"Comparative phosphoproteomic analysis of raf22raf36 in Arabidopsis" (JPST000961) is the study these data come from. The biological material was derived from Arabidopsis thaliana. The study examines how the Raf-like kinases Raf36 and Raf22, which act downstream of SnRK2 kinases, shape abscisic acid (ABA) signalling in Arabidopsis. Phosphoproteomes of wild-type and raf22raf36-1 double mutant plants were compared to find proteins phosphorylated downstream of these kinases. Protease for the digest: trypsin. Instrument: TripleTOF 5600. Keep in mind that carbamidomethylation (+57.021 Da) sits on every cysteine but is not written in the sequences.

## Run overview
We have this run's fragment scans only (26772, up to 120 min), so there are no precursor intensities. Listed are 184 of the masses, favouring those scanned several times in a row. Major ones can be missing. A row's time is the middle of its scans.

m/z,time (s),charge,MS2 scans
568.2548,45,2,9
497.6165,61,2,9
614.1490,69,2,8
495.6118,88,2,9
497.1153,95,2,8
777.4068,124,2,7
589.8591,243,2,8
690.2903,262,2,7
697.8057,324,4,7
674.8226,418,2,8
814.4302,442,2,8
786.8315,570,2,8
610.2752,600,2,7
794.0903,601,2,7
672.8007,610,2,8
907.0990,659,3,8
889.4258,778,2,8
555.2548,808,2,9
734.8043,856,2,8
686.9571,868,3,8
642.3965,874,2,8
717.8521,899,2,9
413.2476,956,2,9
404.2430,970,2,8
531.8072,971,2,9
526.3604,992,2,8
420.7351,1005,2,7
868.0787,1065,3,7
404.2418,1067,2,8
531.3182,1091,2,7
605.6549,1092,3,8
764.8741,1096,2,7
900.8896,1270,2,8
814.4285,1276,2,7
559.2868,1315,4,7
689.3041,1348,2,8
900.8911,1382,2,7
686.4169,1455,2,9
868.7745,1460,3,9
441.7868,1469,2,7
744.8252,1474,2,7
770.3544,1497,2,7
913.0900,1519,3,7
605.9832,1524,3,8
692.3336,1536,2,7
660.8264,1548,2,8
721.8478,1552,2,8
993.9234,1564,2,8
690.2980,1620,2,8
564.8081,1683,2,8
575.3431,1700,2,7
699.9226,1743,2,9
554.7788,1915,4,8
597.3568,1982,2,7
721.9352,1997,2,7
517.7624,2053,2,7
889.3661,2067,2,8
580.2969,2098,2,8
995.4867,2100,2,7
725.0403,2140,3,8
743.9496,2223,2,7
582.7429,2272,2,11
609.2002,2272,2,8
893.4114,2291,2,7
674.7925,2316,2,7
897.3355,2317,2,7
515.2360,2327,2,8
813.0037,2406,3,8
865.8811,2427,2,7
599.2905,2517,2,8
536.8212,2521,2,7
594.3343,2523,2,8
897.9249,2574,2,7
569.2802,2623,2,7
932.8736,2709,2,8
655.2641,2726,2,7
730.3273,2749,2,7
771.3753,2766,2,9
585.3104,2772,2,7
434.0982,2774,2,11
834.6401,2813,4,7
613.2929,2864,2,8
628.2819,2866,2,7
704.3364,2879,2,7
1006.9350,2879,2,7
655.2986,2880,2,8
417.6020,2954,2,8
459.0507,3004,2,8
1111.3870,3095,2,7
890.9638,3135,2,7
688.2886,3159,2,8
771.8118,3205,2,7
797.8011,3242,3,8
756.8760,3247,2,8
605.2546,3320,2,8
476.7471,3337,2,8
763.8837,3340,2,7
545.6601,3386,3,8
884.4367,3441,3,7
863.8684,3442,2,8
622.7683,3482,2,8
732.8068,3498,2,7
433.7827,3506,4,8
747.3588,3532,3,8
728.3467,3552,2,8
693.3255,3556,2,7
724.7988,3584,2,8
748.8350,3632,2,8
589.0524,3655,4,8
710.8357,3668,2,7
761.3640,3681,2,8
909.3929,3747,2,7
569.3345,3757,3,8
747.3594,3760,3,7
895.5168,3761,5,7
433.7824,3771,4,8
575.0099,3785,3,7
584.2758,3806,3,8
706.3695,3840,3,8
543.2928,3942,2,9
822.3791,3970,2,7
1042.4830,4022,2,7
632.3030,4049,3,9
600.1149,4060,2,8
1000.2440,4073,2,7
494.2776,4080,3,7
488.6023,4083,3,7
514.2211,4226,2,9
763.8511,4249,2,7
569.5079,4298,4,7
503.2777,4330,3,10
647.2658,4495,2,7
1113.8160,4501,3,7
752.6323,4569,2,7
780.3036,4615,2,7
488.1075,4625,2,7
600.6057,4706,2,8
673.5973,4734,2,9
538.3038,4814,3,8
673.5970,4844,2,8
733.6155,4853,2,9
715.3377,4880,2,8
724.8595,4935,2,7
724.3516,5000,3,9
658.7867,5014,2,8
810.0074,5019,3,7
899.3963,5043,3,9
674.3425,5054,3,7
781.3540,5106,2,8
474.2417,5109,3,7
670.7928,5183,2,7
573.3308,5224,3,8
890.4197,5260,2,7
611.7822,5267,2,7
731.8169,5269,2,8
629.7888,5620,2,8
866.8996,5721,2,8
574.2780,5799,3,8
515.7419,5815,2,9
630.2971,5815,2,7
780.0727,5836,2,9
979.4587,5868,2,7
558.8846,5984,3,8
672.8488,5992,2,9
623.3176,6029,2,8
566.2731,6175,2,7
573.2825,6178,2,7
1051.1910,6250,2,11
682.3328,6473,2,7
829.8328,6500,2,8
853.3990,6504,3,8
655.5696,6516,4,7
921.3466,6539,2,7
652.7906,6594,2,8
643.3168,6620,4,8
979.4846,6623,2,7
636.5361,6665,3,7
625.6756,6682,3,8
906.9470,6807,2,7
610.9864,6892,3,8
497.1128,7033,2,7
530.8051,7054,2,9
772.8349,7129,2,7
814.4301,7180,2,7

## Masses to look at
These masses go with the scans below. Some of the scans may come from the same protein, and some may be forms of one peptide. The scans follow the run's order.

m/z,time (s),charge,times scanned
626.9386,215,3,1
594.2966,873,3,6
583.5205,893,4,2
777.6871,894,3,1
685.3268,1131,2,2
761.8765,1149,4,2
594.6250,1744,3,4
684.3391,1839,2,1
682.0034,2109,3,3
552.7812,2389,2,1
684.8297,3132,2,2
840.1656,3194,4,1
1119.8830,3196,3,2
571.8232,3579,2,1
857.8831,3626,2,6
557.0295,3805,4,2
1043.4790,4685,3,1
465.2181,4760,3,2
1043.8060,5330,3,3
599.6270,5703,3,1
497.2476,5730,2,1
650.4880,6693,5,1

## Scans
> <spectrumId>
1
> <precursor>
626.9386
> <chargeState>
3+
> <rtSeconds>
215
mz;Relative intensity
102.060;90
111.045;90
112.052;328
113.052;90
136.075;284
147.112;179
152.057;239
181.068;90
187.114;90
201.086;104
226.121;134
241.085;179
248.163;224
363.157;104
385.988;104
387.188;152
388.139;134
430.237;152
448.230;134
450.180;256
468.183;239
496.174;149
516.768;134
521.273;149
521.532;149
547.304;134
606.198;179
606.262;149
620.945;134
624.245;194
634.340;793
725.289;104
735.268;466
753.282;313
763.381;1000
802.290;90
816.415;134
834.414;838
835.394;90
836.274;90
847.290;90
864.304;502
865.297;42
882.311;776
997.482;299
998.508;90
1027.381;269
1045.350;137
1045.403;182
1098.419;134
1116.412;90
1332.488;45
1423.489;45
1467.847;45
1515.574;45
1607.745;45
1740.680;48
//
Top candidate: EDNHQEEYAESVEATK
P(correct): 99%
Interpreted peaks: 136.075 (imm. Y), 147.112 (y1), 201.086 (int. AE), 248.163 (y2), 387.188 (int. AESV), 430.237 (y4-H2O), 468.183 (a4), 496.174 (b4), 547.304 (y5), 620.945 (precursor-H2O+++), 624.245 (b5), 634.340 (y6), 735.268 (b6-H2O), 753.282 (b6), 763.381 (y7), 816.415 (y8-H2O), 834.414 (y8), 864.304 (b7-H2O), 865.297 (b7-NH3), 882.311 (b7), 997.482 (y9), 1027.381 (b8-H2O), 1045.403 (b8), 1098.419 (b9-H2O), 1116.412 (b9), 1332.488 (b11)

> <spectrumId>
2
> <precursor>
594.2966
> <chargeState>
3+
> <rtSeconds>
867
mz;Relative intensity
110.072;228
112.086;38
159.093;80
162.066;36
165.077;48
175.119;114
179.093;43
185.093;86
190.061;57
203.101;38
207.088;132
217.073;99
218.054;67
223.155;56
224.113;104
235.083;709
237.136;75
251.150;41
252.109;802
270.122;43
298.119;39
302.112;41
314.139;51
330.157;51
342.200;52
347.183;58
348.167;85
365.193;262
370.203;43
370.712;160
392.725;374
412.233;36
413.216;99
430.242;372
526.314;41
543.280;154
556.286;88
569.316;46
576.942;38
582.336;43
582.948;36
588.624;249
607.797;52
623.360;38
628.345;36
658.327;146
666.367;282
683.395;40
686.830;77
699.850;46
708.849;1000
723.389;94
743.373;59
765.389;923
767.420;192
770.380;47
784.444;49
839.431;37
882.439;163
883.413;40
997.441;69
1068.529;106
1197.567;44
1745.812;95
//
Top candidate: NHITTEWDTPRPSAR
P(correct): 99%
Interpreted peaks: 110.072 (imm. H), 112.086 (imm. R-NH3), 159.093 (imm. W), 175.119 (y1), 185.093 (int. PS), 203.101 (int. TT), 223.155 (int. HI-CO), 224.113 (a2), 235.083 (b2-NH3), 251.150 (int. HI), 252.109 (b2), 302.112 (int. WD), 342.200 (y6++), 347.183 (b3-H2O), 348.167 (b3-NH3), 365.193 (b3), 392.725 (y7++), 412.233 (y4-H2O), 413.216 (y4-NH3), 430.242 (y4), 543.280 (y9++), 569.316 (y5-NH3), 588.624 (precursor-NH3+++), 607.797 (y10++), 658.327 (y11++), 666.367 (y6-NH3), 683.395 (y6), 699.850 (y12-H2O++), 708.849 (y12++), 765.389 (y13++), 767.420 (y7-NH3), 784.444 (y7), 882.439 (y8-NH3), 997.441 (b8), 1068.529 (y9-NH3), 1197.567 (y10-NH3)

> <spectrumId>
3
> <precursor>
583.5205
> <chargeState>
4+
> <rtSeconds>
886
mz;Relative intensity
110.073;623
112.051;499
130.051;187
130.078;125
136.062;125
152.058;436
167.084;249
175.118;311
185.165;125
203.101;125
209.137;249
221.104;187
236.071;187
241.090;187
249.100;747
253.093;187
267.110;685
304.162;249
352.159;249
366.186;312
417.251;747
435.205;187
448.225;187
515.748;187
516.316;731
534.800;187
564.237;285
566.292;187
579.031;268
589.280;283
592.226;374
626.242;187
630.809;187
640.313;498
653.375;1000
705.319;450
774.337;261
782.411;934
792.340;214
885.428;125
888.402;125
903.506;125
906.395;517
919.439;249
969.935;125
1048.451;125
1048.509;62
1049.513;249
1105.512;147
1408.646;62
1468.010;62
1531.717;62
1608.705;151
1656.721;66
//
Top candidate: EEVDHISNETEEHEHVLER
P(correct): 99%
Interpreted peaks: 110.073 (imm. H), 175.118 (y1), 253.093 (int. DH), 267.110 (int. EH), 304.162 (y2), 352.159 (int. VDH), 417.251 (y3), 515.748 (y8-H2O++), 516.316 (y4), 589.280 (y9++), 592.226 (b5-H2O), 630.809 (y10-H2O++), 653.375 (y5), 705.319 (b6-H2O), 782.411 (y6), 792.340 (b7-H2O), 906.395 (b8-H2O), 1048.509 (y8), 1608.705 (y13)

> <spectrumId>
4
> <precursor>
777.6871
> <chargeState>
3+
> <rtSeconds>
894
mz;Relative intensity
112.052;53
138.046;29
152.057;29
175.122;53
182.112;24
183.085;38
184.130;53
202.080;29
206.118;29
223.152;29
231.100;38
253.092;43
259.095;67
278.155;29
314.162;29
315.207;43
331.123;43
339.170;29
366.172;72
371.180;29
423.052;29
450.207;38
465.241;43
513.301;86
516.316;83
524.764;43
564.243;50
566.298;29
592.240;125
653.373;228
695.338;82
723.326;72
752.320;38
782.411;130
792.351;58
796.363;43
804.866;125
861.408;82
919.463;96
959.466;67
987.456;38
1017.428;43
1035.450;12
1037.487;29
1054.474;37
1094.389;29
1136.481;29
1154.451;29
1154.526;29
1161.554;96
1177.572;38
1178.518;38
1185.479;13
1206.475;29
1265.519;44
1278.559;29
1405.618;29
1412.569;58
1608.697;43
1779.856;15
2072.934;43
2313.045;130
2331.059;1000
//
Same neutral mass as scan 3, in a different charge state and at about the same time. Shared peaks include that scan's y1, y4, y5, y6 and y13.
Top candidate: EEVDHISNETEEHEHVLER
P(correct): 99%
Interpreted peaks: 175.122 (y1), 231.100 (a2), 259.095 (b2), 331.123 (int. SNE), 516.316 (y4), 524.764 (y8++), 592.240 (b5-H2O), 653.373 (y5), 695.338 (a6), 723.326 (b6), 782.411 (y6), 792.351 (b7-H2O), 796.363 (y13-NH3++), 804.866 (y13++), 861.408 (y14++), 919.463 (y7), 987.456 (y16++), 1035.450 (b9-H2O), 1136.481 (b10-H2O), 1177.572 (y9), 1265.519 (b11-H2O), 1412.569 (b12), 1608.697 (y13), 2072.934 (y17), 2331.059 (precursor)

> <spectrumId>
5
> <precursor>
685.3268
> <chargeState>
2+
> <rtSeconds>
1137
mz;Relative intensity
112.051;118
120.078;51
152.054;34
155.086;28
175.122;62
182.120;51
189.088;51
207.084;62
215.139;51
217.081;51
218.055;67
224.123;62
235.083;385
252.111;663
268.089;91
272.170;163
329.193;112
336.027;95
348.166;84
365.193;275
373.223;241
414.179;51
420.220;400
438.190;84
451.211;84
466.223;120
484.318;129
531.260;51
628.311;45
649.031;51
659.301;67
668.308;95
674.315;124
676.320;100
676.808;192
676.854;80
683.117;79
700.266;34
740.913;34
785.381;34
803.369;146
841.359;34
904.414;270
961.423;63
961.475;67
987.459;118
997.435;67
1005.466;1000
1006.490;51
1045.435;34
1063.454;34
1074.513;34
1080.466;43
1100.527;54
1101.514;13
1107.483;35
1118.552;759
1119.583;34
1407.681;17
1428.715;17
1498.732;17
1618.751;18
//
Relative to scan 2, the neutral mass is about 411.23 Da lighter. Shared peaks include that scan's b2, b3, b8 and y1. Shifted by that mass: that scan's y6 to 272.170 (y2 here), y7 to 373.223 (y3 here).
Top candidate: NHITTEWDTPR
P(correct): 99%
Interpreted peaks: 175.122 (y1), 189.088 (int. DT-CO), 215.139 (int. IT), 217.081 (int. DT), 235.083 (b2-NH3), 252.111 (b2), 272.170 (y2), 348.166 (b3-NH3), 365.193 (b3), 373.223 (y3), 628.311 (y10++), 674.315 (y5), 676.320 (precursor-H2O++), 676.808 (precursor-NH3++), 803.369 (y6), 904.414 (y7), 987.459 (y8-H2O), 997.435 (b8), 1005.466 (y8), 1080.466 (b9-H2O), 1100.527 (y9-H2O), 1101.514 (y9-NH3), 1118.552 (y9)

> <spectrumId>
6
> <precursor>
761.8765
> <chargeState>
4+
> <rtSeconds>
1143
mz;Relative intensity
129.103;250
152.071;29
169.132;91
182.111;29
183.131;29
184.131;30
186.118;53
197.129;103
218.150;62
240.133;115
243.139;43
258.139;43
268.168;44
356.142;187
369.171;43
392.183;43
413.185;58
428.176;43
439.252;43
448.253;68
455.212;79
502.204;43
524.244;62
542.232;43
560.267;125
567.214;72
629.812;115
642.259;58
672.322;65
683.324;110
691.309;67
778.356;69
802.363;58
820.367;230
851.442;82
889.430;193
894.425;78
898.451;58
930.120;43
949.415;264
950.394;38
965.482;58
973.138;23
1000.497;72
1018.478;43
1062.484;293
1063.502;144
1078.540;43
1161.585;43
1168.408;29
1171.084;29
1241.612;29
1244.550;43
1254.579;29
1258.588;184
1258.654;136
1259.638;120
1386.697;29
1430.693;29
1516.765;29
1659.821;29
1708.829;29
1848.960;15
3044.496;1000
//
Top candidate: KEEDTTGKPEEVSVEKPVIEEDQTEAK
P(correct): 99%
Interpreted peaks: 129.103 (y1-H2O), 218.150 (y2), 240.133 (b2-H2O), 369.171 (b3-H2O), 455.212 (int. PEEV), 629.812 (y11++), 672.322 (b12++), 683.324 (int. PVIEED), 802.363 (y7-H2O), 820.367 (y7), 851.442 (y15++), 889.430 (b8), 949.415 (y8), 965.482 (y17++), 1062.484 (y9), 1078.540 (y19++), 1161.585 (y10), 1171.084 (y21++), 1241.612 (y11-NH3), 1244.550 (b11), 1386.697 (y12), 1430.693 (b13), 3044.496 (precursor)

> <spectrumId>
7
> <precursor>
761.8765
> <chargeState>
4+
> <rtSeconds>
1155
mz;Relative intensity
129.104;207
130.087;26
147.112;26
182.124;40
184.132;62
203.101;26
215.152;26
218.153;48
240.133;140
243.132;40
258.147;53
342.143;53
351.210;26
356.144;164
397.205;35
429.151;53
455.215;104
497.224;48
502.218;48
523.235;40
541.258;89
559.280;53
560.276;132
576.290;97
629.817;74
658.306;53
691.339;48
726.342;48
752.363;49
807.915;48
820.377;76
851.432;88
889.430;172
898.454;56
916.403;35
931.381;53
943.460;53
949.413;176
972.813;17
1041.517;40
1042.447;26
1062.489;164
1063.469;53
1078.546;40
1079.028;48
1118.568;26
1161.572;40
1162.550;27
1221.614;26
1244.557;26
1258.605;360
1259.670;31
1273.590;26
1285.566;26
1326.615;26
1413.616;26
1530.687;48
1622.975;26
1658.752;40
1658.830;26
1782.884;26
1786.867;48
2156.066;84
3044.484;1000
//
Same precursor as scan 6 and at about the same time. Shared peaks include that scan's y2, y7, y8, y9, y10, y11++, y15++ and y19++.
Top candidate: KEEDTTGKPEEVSVEKPVIEEDQTEAK
P(correct): 99%
Interpreted peaks: 130.087 (y1-NH3), 147.112 (y1), 203.101 (int. TT), 218.153 (y2), 240.133 (b2-H2O), 258.147 (b2), 356.144 (int. PEE), 455.215 (int. PEEV), 502.218 (b4), 523.235 (y9-NH3++), 559.280 (y5-NH3), 576.290 (y5), 629.817 (y11++), 691.339 (y6), 807.915 (y14++), 820.377 (y7), 851.432 (y15++), 889.430 (b8), 949.413 (y8), 972.813 (y26+++), 1062.489 (y9), 1078.546 (y19++), 1161.572 (y10), 1221.614 (y22++), 1244.557 (b11), 1258.605 (y11), 1326.615 (b12-NH3), 1413.616 (b13-NH3), 1658.752 (b15), 1782.884 (y16-H2O), 1786.867 (b16), 2156.066 (y19), 3044.484 (precursor)

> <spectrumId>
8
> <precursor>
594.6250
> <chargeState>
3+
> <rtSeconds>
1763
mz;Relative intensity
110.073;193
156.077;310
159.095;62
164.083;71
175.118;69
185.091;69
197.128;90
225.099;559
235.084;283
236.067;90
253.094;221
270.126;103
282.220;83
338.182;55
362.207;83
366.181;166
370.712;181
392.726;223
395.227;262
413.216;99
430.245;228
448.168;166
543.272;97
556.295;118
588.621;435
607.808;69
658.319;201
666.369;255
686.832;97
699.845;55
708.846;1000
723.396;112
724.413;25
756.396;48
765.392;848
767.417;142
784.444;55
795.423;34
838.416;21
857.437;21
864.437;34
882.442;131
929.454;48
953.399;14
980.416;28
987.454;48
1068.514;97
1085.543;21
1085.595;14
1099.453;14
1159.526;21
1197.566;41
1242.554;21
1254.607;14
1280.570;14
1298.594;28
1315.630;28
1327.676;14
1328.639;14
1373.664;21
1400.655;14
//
Compared with scan 2, this peptide measures about 0.99 Da heavier. Shared peaks include scan 2's y4, y7, y7++, y9++, y10++, y11++, y12++ and y13++. Moved by the same mass: that scan's b2 to 253.094, b3 to 366.181.
Top candidate: N[Deamidated]HITTEWDTPRPSAR
P(correct): 98%
Interpreted peaks: 110.073 (imm. H), 159.095 (imm. W), 175.118 (y1), 185.091 (int. PS), 225.099 (a2), 235.084 (b2-H2O), 236.067 (b2-NH3), 253.094 (b2), 338.182 (a3), 366.181 (b3), 392.726 (y7++), 413.216 (y4-NH3), 430.245 (y4), 543.272 (y9++), 588.621 (precursor-H2O+++), 607.808 (y10++), 658.319 (y11++), 666.369 (y6-NH3), 699.845 (y12-H2O++), 708.846 (y12++), 756.396 (y13-H2O++), 765.392 (y13++), 767.417 (y7-NH3), 784.444 (y7), 882.442 (y8-NH3), 980.416 (b8-H2O), 1068.514 (y9-NH3), 1085.543 (y9), 1099.453 (b9), 1197.566 (y10-NH3), 1298.594 (y11-NH3), 1315.630 (y11)

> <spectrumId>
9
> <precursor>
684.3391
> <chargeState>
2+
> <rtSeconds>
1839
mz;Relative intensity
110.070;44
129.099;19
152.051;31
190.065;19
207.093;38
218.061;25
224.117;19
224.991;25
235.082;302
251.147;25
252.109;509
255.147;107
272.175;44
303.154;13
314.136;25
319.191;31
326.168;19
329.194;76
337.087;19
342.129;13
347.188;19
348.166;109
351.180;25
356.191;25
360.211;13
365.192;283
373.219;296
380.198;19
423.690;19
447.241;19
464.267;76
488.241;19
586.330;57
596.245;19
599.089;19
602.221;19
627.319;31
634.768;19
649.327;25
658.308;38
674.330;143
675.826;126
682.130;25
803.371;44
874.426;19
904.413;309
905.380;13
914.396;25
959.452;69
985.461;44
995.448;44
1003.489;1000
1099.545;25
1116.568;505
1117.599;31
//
Top candidate: NHIVTEWDTPR
P(correct): 99%
Interpreted peaks: 110.070 (imm. H), 224.117 (a2), 235.082 (b2-NH3), 252.109 (b2), 255.147 (y2-NH3), 272.175 (y2), 314.136 (int. DTP), 347.188 (b3-H2O), 348.166 (b3-NH3), 356.191 (y3-NH3), 365.192 (b3), 373.219 (y3), 447.241 (b4-NH3), 464.267 (b4), 488.241 (y4), 627.319 (y10++), 674.330 (y5), 675.826 (precursor-NH3++), 803.371 (y6), 904.413 (y7), 985.461 (y8-H2O), 995.448 (b8), 1003.489 (y8), 1099.545 (y9-NH3), 1116.568 (y9)

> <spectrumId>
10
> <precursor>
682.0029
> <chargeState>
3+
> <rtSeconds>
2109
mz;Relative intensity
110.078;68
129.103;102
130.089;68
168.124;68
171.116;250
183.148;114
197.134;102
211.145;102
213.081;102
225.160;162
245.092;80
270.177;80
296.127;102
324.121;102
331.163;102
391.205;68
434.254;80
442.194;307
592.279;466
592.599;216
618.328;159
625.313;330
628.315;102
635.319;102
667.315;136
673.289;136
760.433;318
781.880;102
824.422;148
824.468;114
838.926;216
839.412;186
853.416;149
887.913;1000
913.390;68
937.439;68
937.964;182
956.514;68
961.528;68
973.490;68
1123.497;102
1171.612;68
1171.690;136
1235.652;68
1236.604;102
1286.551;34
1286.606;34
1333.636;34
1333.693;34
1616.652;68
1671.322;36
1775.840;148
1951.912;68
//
Top candidate: VAVPDTQPLS[Phospho]NPPRTPM[Oxidation]K
P(correct): 55%
Other contenders: VAVPDTQPLSNPPRT[Phospho]PM[Oxidation]K (confidence 35%)
The fragments leave the site open.
Interpreted peaks for the leading candidate: 129.103 (y1-H2O), 130.089 (y1-NH3), 171.116 (b2), 270.177 (b3), 391.205 (y3), 442.194 (int. PDTQ), 592.279 (y15+++), 618.328 (y11-H3PO4++), 635.319 (y11-CH4SO++), 667.315 (y11++), 781.880 (y13++), 838.926 (y15-H3PO4++), 887.913 (y15++), 937.439 (y16++), 956.514 (y8), 1123.497 (y9), 1235.652 (y11-H3PO4), 1236.604 (y10), 1333.636 (y11)

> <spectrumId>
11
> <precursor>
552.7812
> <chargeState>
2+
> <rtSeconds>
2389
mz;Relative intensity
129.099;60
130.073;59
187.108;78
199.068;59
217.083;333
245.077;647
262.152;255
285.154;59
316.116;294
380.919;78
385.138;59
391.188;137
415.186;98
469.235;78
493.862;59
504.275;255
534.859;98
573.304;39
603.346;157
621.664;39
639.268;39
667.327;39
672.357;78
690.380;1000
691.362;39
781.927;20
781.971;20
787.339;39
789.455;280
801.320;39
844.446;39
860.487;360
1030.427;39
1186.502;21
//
Top candidate: DEAVSVLESR
P(correct): 99%
Interpreted peaks: 187.108 (int. VS), 217.083 (a2), 245.077 (b2), 262.152 (y2), 316.116 (b3), 391.188 (y3), 415.186 (b4), 504.275 (y4), 603.346 (y5), 672.357 (y6-H2O), 690.380 (y6), 789.455 (y7), 860.487 (y8)

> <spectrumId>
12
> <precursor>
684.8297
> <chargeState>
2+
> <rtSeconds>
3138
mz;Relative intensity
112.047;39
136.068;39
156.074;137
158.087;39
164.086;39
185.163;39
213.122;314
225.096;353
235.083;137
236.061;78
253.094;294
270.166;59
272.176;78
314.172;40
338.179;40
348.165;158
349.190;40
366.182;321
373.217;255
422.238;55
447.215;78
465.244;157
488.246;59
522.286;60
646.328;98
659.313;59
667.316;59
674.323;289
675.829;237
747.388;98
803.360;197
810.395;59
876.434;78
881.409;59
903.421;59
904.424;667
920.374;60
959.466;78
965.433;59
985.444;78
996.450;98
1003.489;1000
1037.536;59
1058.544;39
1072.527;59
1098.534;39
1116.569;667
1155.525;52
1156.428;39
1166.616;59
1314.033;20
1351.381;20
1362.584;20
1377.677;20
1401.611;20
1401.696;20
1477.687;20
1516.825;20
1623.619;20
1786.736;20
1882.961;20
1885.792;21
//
Relative to scan 9, this peptide measures about 0.98 Da heavier. The peaks in common include scan 9's y2, y3, y4, y5, y6, y7, y8 and y9. Moved by the same mass: that scan's b2 to 253.094, b3 to 366.182, b4 to 465.244, b8 to 996.450.
Top candidate: N[Deamidated]HIVTEWDTPR
P(correct): 98%
Interpreted peaks: 225.096 (a2), 235.083 (b2-H2O), 253.094 (b2), 272.176 (y2), 338.179 (a3), 348.165 (b6++), 366.182 (b3), 373.217 (y3), 465.244 (b4), 488.246 (y4), 674.323 (y5), 675.829 (precursor-H2O++), 803.360 (y6), 881.409 (b7), 904.424 (y7), 996.450 (b8), 1003.489 (y8), 1116.569 (y9)

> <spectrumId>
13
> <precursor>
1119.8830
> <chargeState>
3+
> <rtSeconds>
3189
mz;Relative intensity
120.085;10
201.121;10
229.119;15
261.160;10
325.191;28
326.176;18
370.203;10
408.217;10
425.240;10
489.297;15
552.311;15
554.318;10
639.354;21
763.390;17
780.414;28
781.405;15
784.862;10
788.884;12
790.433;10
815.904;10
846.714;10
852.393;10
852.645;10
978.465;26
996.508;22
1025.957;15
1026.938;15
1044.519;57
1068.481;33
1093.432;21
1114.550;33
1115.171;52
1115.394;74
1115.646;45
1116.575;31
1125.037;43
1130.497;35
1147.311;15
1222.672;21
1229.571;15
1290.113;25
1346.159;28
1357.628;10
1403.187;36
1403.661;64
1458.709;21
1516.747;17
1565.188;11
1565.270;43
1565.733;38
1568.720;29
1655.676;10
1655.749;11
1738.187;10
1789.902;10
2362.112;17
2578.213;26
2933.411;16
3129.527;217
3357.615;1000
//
Top candidate: DLPVQNLSELIQSHQSPNQVEETSFEFNK
P(correct): 99%
Interpreted peaks: 201.121 (a2), 229.119 (b2), 261.160 (y2), 325.191 (int. PVQ), 326.176 (b3), 408.217 (y3), 425.240 (b4), 763.390 (b7-NH3), 780.414 (b7), 784.862 (y13++), 996.508 (b9), 1068.481 (y18++), 1114.550 (b20++), 1125.037 (y19++), 1130.497 (y9), 1222.672 (b11), 1229.571 (y10), 1346.159 (y23++), 1357.628 (y11), 1403.187 (y24++), 1458.709 (y25-NH3++), 1516.747 (y26++), 1565.270 (y27++), 1568.720 (y13), 1655.749 (y14), 1789.902 (b16), 2362.112 (y20), 2578.213 (y22), 2933.411 (y25), 3129.527 (y27), 3357.615 (precursor)

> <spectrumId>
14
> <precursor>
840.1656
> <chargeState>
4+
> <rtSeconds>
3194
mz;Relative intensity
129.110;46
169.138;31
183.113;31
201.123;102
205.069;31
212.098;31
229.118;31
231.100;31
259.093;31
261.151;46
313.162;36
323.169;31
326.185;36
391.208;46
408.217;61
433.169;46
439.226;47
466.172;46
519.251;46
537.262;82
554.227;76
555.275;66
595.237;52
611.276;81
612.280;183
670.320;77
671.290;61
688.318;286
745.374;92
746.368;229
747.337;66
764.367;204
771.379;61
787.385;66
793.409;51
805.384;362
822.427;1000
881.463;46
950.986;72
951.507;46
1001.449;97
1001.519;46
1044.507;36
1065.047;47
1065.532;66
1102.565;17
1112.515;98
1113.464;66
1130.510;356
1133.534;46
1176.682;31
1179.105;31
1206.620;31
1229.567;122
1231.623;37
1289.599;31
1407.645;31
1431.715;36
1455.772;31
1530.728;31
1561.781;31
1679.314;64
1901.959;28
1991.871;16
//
The same neutral mass as scan 13, in a different charge state and at about the same time. The peaks in common include that scan's b2, y3, y9 and y10.
Top candidate: DLPVQNLSELIQSHQSPNQVEETSFEFNK
P(correct): 90%
Interpreted peaks: 201.123 (a2), 229.118 (b2), 261.151 (y2), 408.217 (y3), 519.251 (y4-H2O), 537.262 (y4), 670.320 (y11-H2O++), 771.379 (y6), 1001.449 (y8), 1065.047 (b19++), 1113.464 (y9-NH3), 1130.510 (y9), 1179.105 (b21++), 1229.567 (y10), 1289.599 (y22++), 1679.314 (precursor++)

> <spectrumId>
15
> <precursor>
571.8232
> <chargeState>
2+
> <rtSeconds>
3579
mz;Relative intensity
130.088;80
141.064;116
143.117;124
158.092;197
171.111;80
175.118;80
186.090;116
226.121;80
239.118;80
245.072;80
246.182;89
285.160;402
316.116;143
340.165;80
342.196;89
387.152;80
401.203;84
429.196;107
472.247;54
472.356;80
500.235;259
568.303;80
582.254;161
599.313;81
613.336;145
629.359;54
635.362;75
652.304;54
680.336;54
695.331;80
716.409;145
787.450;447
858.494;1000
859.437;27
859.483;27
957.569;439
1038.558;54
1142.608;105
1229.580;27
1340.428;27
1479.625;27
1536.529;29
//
Top candidate: NAVAAEDLIVK
P(correct): 99%
Interpreted peaks: 130.088 (y1-NH3), 158.092 (a2), 186.090 (b2), 246.182 (y2), 285.160 (b3), 316.116 (int. AED), 387.152 (int. AAED), 472.356 (y4), 716.409 (y6), 787.450 (y7), 858.494 (y8), 957.569 (y9)

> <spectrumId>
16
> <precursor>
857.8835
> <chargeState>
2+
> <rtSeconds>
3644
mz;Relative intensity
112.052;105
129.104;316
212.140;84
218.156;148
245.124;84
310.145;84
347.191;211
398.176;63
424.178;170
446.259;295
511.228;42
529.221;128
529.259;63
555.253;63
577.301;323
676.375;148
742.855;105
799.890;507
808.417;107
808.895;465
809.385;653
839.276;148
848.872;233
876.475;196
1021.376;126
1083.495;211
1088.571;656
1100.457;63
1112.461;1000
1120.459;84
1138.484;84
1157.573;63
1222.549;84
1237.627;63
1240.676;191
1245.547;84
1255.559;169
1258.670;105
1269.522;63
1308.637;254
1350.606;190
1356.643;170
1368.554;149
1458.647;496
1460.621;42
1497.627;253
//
Top candidate: DDKTS[Phospho]PDSIVMVEAK
P(correct): 95%
Interpreted peaks: 347.191 (y3), 446.259 (y4), 529.221 (b5-H3PO4), 577.301 (y5), 676.375 (y6), 742.855 (y13++), 808.895 (precursor-H3PO4++), 839.276 (b7), 848.872 (precursor-H2O++), 876.475 (y8), 1021.376 (b9-H2O), 1088.571 (y10), 1120.459 (b10-H2O), 1138.484 (b10), 1157.573 (y11-H3PO4), 1255.559 (y11), 1269.522 (b11), 1368.554 (b12), 1497.627 (b13)

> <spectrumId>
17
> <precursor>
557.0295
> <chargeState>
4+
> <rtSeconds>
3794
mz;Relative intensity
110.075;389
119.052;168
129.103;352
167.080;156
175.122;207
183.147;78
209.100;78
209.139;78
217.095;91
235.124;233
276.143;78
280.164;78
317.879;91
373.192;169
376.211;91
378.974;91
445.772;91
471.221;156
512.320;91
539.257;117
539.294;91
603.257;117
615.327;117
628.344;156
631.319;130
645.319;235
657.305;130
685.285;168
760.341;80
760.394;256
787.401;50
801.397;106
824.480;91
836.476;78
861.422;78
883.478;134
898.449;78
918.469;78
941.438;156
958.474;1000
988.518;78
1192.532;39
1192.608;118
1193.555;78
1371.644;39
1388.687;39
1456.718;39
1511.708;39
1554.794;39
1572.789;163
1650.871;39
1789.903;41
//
Top candidate: LPS[Phospho]FKPSVPPHPTEGYHVR
P(correct): 85%
Other contenders: LPSFKPS[Phospho]VPPHPTEGYHVR (confidence 15%)
The fragments leave the site open.
Interpreted peaks for the leading candidate: 175.122 (y1), 183.147 (a2), 280.164 (b3-H3PO4), 471.221 (y8-NH3++), 539.257 (y9-H2O++), 615.327 (int. PSVPPH), 631.319 (y5), 645.319 (y11++), 861.422 (y7), 941.438 (y8-NH3), 958.474 (y8), 1192.608 (y10), 1388.687 (y12), 1554.794 (y14-H2O), 1572.789 (y14)

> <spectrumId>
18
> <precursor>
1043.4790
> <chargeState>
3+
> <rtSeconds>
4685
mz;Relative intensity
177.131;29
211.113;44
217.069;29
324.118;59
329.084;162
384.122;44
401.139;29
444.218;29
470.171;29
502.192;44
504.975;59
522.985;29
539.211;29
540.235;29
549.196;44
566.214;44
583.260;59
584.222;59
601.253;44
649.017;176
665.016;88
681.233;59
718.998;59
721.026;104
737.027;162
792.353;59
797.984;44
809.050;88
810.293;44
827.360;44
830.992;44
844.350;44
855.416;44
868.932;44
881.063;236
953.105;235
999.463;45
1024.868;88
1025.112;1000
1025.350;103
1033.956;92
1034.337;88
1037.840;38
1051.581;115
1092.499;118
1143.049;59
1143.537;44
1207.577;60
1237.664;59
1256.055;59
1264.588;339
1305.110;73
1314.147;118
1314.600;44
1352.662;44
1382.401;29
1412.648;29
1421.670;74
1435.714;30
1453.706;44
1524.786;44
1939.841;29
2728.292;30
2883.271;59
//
Top candidate: NGDNTVNETVSEDQTATDGEPLHDVETIK
P(correct): 90%
Interpreted peaks: 384.122 (b4-NH3), 401.139 (b4), 502.192 (b5), 584.222 (b6-NH3), 601.253 (b6), 844.350 (b8), 868.932 (y16-NH3++), 999.463 (y18++), 1051.581 (y9), 1092.499 (y20++), 1143.049 (y21++), 1207.577 (y22++), 1237.664 (y11), 1256.055 (y23-NH3++), 1264.588 (y23++), 1305.110 (y24-H2O++), 1352.662 (y12), 1412.648 (y26-H2O++), 1421.670 (y26++), 1435.714 (y13-H2O), 1453.706 (y13), 2728.292 (y25)

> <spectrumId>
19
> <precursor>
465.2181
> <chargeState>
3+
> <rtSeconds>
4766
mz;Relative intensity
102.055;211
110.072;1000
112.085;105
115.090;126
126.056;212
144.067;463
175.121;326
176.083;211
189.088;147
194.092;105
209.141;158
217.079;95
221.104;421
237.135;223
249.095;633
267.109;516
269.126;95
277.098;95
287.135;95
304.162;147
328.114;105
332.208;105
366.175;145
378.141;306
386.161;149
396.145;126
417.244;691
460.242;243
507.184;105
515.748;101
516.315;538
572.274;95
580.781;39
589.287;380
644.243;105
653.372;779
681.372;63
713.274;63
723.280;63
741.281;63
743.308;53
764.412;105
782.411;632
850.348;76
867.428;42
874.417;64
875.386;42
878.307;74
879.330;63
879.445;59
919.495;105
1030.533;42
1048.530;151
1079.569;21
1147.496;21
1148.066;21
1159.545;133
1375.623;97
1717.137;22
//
Top candidate: DTEEHEHVLER
P(correct): 99%
Interpreted peaks: 102.055 (imm. E), 110.072 (imm. H), 175.121 (y1), 189.088 (a2), 209.141 (int. HV-CO), 217.079 (b2), 237.135 (int. HV), 267.109 (int. EH), 287.135 (y2-NH3), 304.162 (y2), 328.114 (b3-H2O), 366.175 (int. EHV), 417.244 (y3), 460.242 (y7++), 515.748 (y8-H2O++), 516.315 (y4), 580.781 (y9-NH3++), 589.287 (y9++), 653.372 (y5), 713.274 (a6), 741.281 (b6), 764.412 (y6-H2O), 782.411 (y6), 1048.530 (y8), 1159.545 (y9-H2O)

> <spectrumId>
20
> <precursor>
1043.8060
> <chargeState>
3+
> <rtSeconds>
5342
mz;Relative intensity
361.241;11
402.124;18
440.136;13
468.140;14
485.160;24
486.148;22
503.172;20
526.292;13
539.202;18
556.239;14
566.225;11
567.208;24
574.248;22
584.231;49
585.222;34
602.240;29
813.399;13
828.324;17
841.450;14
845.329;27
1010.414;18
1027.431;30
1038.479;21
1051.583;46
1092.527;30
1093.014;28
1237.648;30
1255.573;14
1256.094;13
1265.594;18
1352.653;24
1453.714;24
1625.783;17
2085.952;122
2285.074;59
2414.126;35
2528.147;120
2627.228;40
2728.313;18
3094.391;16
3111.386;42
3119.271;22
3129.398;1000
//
Relative to scan 18, the neutral mass is about 0.98 Da heavier. The peaks in common include scan 18's y9, y11, y12, y13 and y25. Shifted by that mass: that scan's b4 to 402.124, b5 to 503.172, b6 to 602.240, b8 to 845.329.
Top candidate: N[Deamidated]GDNTVNETVSEDQTATDGEPLHDVETIK
P(correct): 80%
Other contenders: NGDN[Deamidated]TVNETVSEDQTATDGEPLHDVETIK (confidence 10%)
The fragments leave the site open.
Interpreted peaks for the leading candidate: 361.241 (y3), 402.124 (b4), 485.160 (b5-H2O), 486.148 (b5-NH3), 503.172 (b5), 526.292 (y9++), 574.248 (a6), 584.231 (b6-H2O), 585.222 (b6-NH3), 602.240 (b6), 813.399 (y15++), 841.450 (y7), 845.329 (b8), 1027.431 (b10-H2O), 1051.583 (y9), 1092.527 (y20++), 1237.648 (y11), 1255.573 (y23-H2O++), 1256.094 (y23-NH3++), 1352.653 (y12), 1453.714 (y13), 1625.783 (y15), 2285.074 (y21), 2414.126 (y22), 2528.147 (y23), 2627.228 (y24), 2728.313 (y25), 3129.398 (precursor)

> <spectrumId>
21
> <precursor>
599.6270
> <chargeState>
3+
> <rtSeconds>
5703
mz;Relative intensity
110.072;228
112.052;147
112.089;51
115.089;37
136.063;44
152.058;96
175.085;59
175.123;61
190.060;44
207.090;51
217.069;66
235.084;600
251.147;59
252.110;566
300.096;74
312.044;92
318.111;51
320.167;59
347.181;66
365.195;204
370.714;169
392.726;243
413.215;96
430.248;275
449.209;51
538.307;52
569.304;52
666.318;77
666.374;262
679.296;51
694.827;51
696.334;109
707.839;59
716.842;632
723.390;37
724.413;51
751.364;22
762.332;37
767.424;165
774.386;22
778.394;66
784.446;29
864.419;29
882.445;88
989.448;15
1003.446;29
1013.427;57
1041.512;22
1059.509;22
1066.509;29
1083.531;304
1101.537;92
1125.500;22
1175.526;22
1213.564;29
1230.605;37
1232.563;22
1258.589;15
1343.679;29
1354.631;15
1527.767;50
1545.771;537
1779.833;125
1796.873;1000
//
Against scan 2, the neutral mass is about 15.99 Da heavier. Recurring here: that scan's b2, b3, y4, y7 and y7++. Shifted by that mass, divided by the ion's charge: that scan's b8 to 1013.427, y11++ to 666.318, y12++ to 716.842.
Top candidate: NHITTEW[Oxidation]DTPRPSAR
P(correct): 75%
Interpreted peaks: 110.072 (imm. H), 112.089 (imm. R-NH3), 235.084 (b2-NH3), 252.110 (b2), 318.111 (int. W[Oxidation]D), 347.181 (b3-H2O), 365.195 (b3), 392.726 (y7++), 413.215 (y4-NH3), 430.248 (y4), 449.209 (b4-NH3), 666.318 (y11++), 666.374 (y6-NH3), 679.296 (b6-NH3), 696.334 (b6), 707.839 (y12-H2O++), 716.842 (y12++), 767.424 (y7-NH3), 784.446 (y7), 882.445 (y8-NH3), 1013.427 (b8), 1083.531 (y9-H2O), 1101.537 (y9), 1213.564 (y10-NH3), 1230.605 (y10), 1527.767 (y13-H2O), 1545.771 (y13), 1796.873 (precursor)

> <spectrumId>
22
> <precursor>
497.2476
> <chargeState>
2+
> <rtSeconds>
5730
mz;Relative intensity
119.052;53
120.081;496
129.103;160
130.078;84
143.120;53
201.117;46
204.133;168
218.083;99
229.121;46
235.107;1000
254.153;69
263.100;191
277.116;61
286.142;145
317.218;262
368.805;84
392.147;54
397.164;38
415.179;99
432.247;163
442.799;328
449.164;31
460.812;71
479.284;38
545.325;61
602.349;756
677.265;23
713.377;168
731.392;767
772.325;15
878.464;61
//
Top candidate: N[Deamidated]FEGLDLGK
P(correct): 99%
Interpreted peaks: 120.081 (imm. F), 129.103 (y1-H2O), 204.133 (y2), 235.107 (a2), 263.100 (b2), 277.116 (int. FE), 317.218 (y3), 392.147 (b3), 415.179 (int. EGLD), 432.247 (y4), 449.164 (b4), 545.325 (y5), 602.349 (y6), 677.265 (b6), 713.377 (y7-H2O), 731.392 (y7), 878.464 (y8)

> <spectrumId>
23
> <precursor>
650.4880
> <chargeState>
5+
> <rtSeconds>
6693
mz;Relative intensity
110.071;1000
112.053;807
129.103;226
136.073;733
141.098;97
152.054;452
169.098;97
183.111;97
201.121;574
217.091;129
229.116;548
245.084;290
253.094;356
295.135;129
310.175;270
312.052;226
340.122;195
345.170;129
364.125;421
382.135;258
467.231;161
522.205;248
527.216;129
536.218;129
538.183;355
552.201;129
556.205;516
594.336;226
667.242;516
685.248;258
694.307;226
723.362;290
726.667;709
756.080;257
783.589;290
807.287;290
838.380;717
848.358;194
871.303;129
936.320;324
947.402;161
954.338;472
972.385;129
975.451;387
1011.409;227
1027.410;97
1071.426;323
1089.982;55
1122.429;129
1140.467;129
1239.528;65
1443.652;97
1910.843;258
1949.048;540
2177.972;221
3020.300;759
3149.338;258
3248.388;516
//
Top candidate: VEESSHDEGTPAVSQHDETTHHDEIGNYK
P(correct): 90%
Interpreted peaks: 110.071 (imm. H), 129.103 (y1-H2O), 136.073 (imm. Y), 169.098 (int. PA), 201.121 (a2), 229.116 (b2), 253.094 (int. HD), 310.175 (y2), 364.125 (int. HDE-H2O), 382.135 (int. HDE), 527.216 (b10-H2O++), 536.218 (b10++), 594.336 (y5), 694.307 (y18+++), 723.362 (y6), 726.667 (y19+++), 838.380 (y7), 848.358 (y14++), 947.402 (y16-NH3++), 975.451 (y8), 1071.426 (b10), 1239.528 (b12), 1443.652 (y12), 1910.843 (y16), 2177.972 (y19), 3020.300 (y27), 3149.338 (y28), 3248.388 (precursor)

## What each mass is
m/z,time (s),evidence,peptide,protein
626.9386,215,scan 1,EDNHQEEYAESVEATK,Similarity to heat shock protein (Q9FND5)
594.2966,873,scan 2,NHITTEWDTPRPSAR,GLO1
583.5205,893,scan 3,EEVDHISNETEEHEHVLER,Similarity to heat shock protein (Q9FND5)
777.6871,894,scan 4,EEVDHISNETEEHEHVLER,Similarity to heat shock protein (Q9FND5)
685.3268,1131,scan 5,NHITTEWDTPR,GLO1
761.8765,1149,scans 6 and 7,KEEDTTGKPEEVSVEKPVIEEDQTEAK,Similarity to heat shock protein (Q9FND5)
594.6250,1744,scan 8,N[Deamidated]HITTEWDTPRPSAR,GLO1
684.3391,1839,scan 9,NHIVTEWDTPR,a variant or close relative of GLO1
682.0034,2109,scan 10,VAVPDTQPLS[Phospho]NPPRTPM[Oxidation]K (site uncertain),KLCR1
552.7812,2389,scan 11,DEAVSVLESR,Similarity to heat shock protein (Q9FND5)
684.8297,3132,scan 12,N[Deamidated]HIVTEWDTPR,a variant or close relative of GLO1
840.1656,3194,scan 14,DLPVQNLSELIQSHQSPNQVEETSFEFNK,Similarity to heat shock protein (Q9FND5)
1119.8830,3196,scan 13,DLPVQNLSELIQSHQSPNQVEETSFEFNK,Similarity to heat shock protein (Q9FND5)
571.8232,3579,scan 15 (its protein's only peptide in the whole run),NAVAAEDLIVK,THI1 (rests on one peptide)
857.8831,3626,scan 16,DDKTS[Phospho]PDSIVMVEAK,Similarity to heat shock protein (Q9FND5)
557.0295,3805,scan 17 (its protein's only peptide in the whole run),LPS[Phospho]FKPSVPPHPTEGYHVR (site uncertain),RGLG2 (rests on one peptide)
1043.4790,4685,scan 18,NGDNTVNETVSEDQTATDGEPLHDVETIK,Similarity to heat shock protein (Q9FND5)
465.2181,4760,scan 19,DTEEHEHVLER,Similarity to heat shock protein (Q9FND5)
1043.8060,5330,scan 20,N[Deamidated]GDNTVNETVSEDQTATDGEPLHDVETIK (site uncertain),Similarity to heat shock protein (Q9FND5)
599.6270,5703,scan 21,NHITTEW[Oxidation]DTPRPSAR (uncertain),"GLO1, if the peptide is right"
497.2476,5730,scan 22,N[Deamidated]FEGLDLGK,GLO1 (or a close relative)
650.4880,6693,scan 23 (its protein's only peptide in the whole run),VEESSHDEGTPAVSQHDETTHHDEIGNYK,PSL4 (rests on one peptide)

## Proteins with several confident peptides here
- Scans 1, 3, 4, 6, 7, 11, 13, 14, 16, 18, 19 and 20: 8 peptides of Similarity to heat shock protein (Q9FND5). These scans cover residues 134-160, 239-267, 299-314, 640-658, 1328-1338, 1560-1569, 2549-2577 and 2848-2862 of its 2910 residues.
- Scans 2, 5, 8, 9, 12 and 22: 4 peptides of Glycolate oxidase 1 (GLO1, Q9LRR9) or of its close relatives. Scan 21 may belong here too.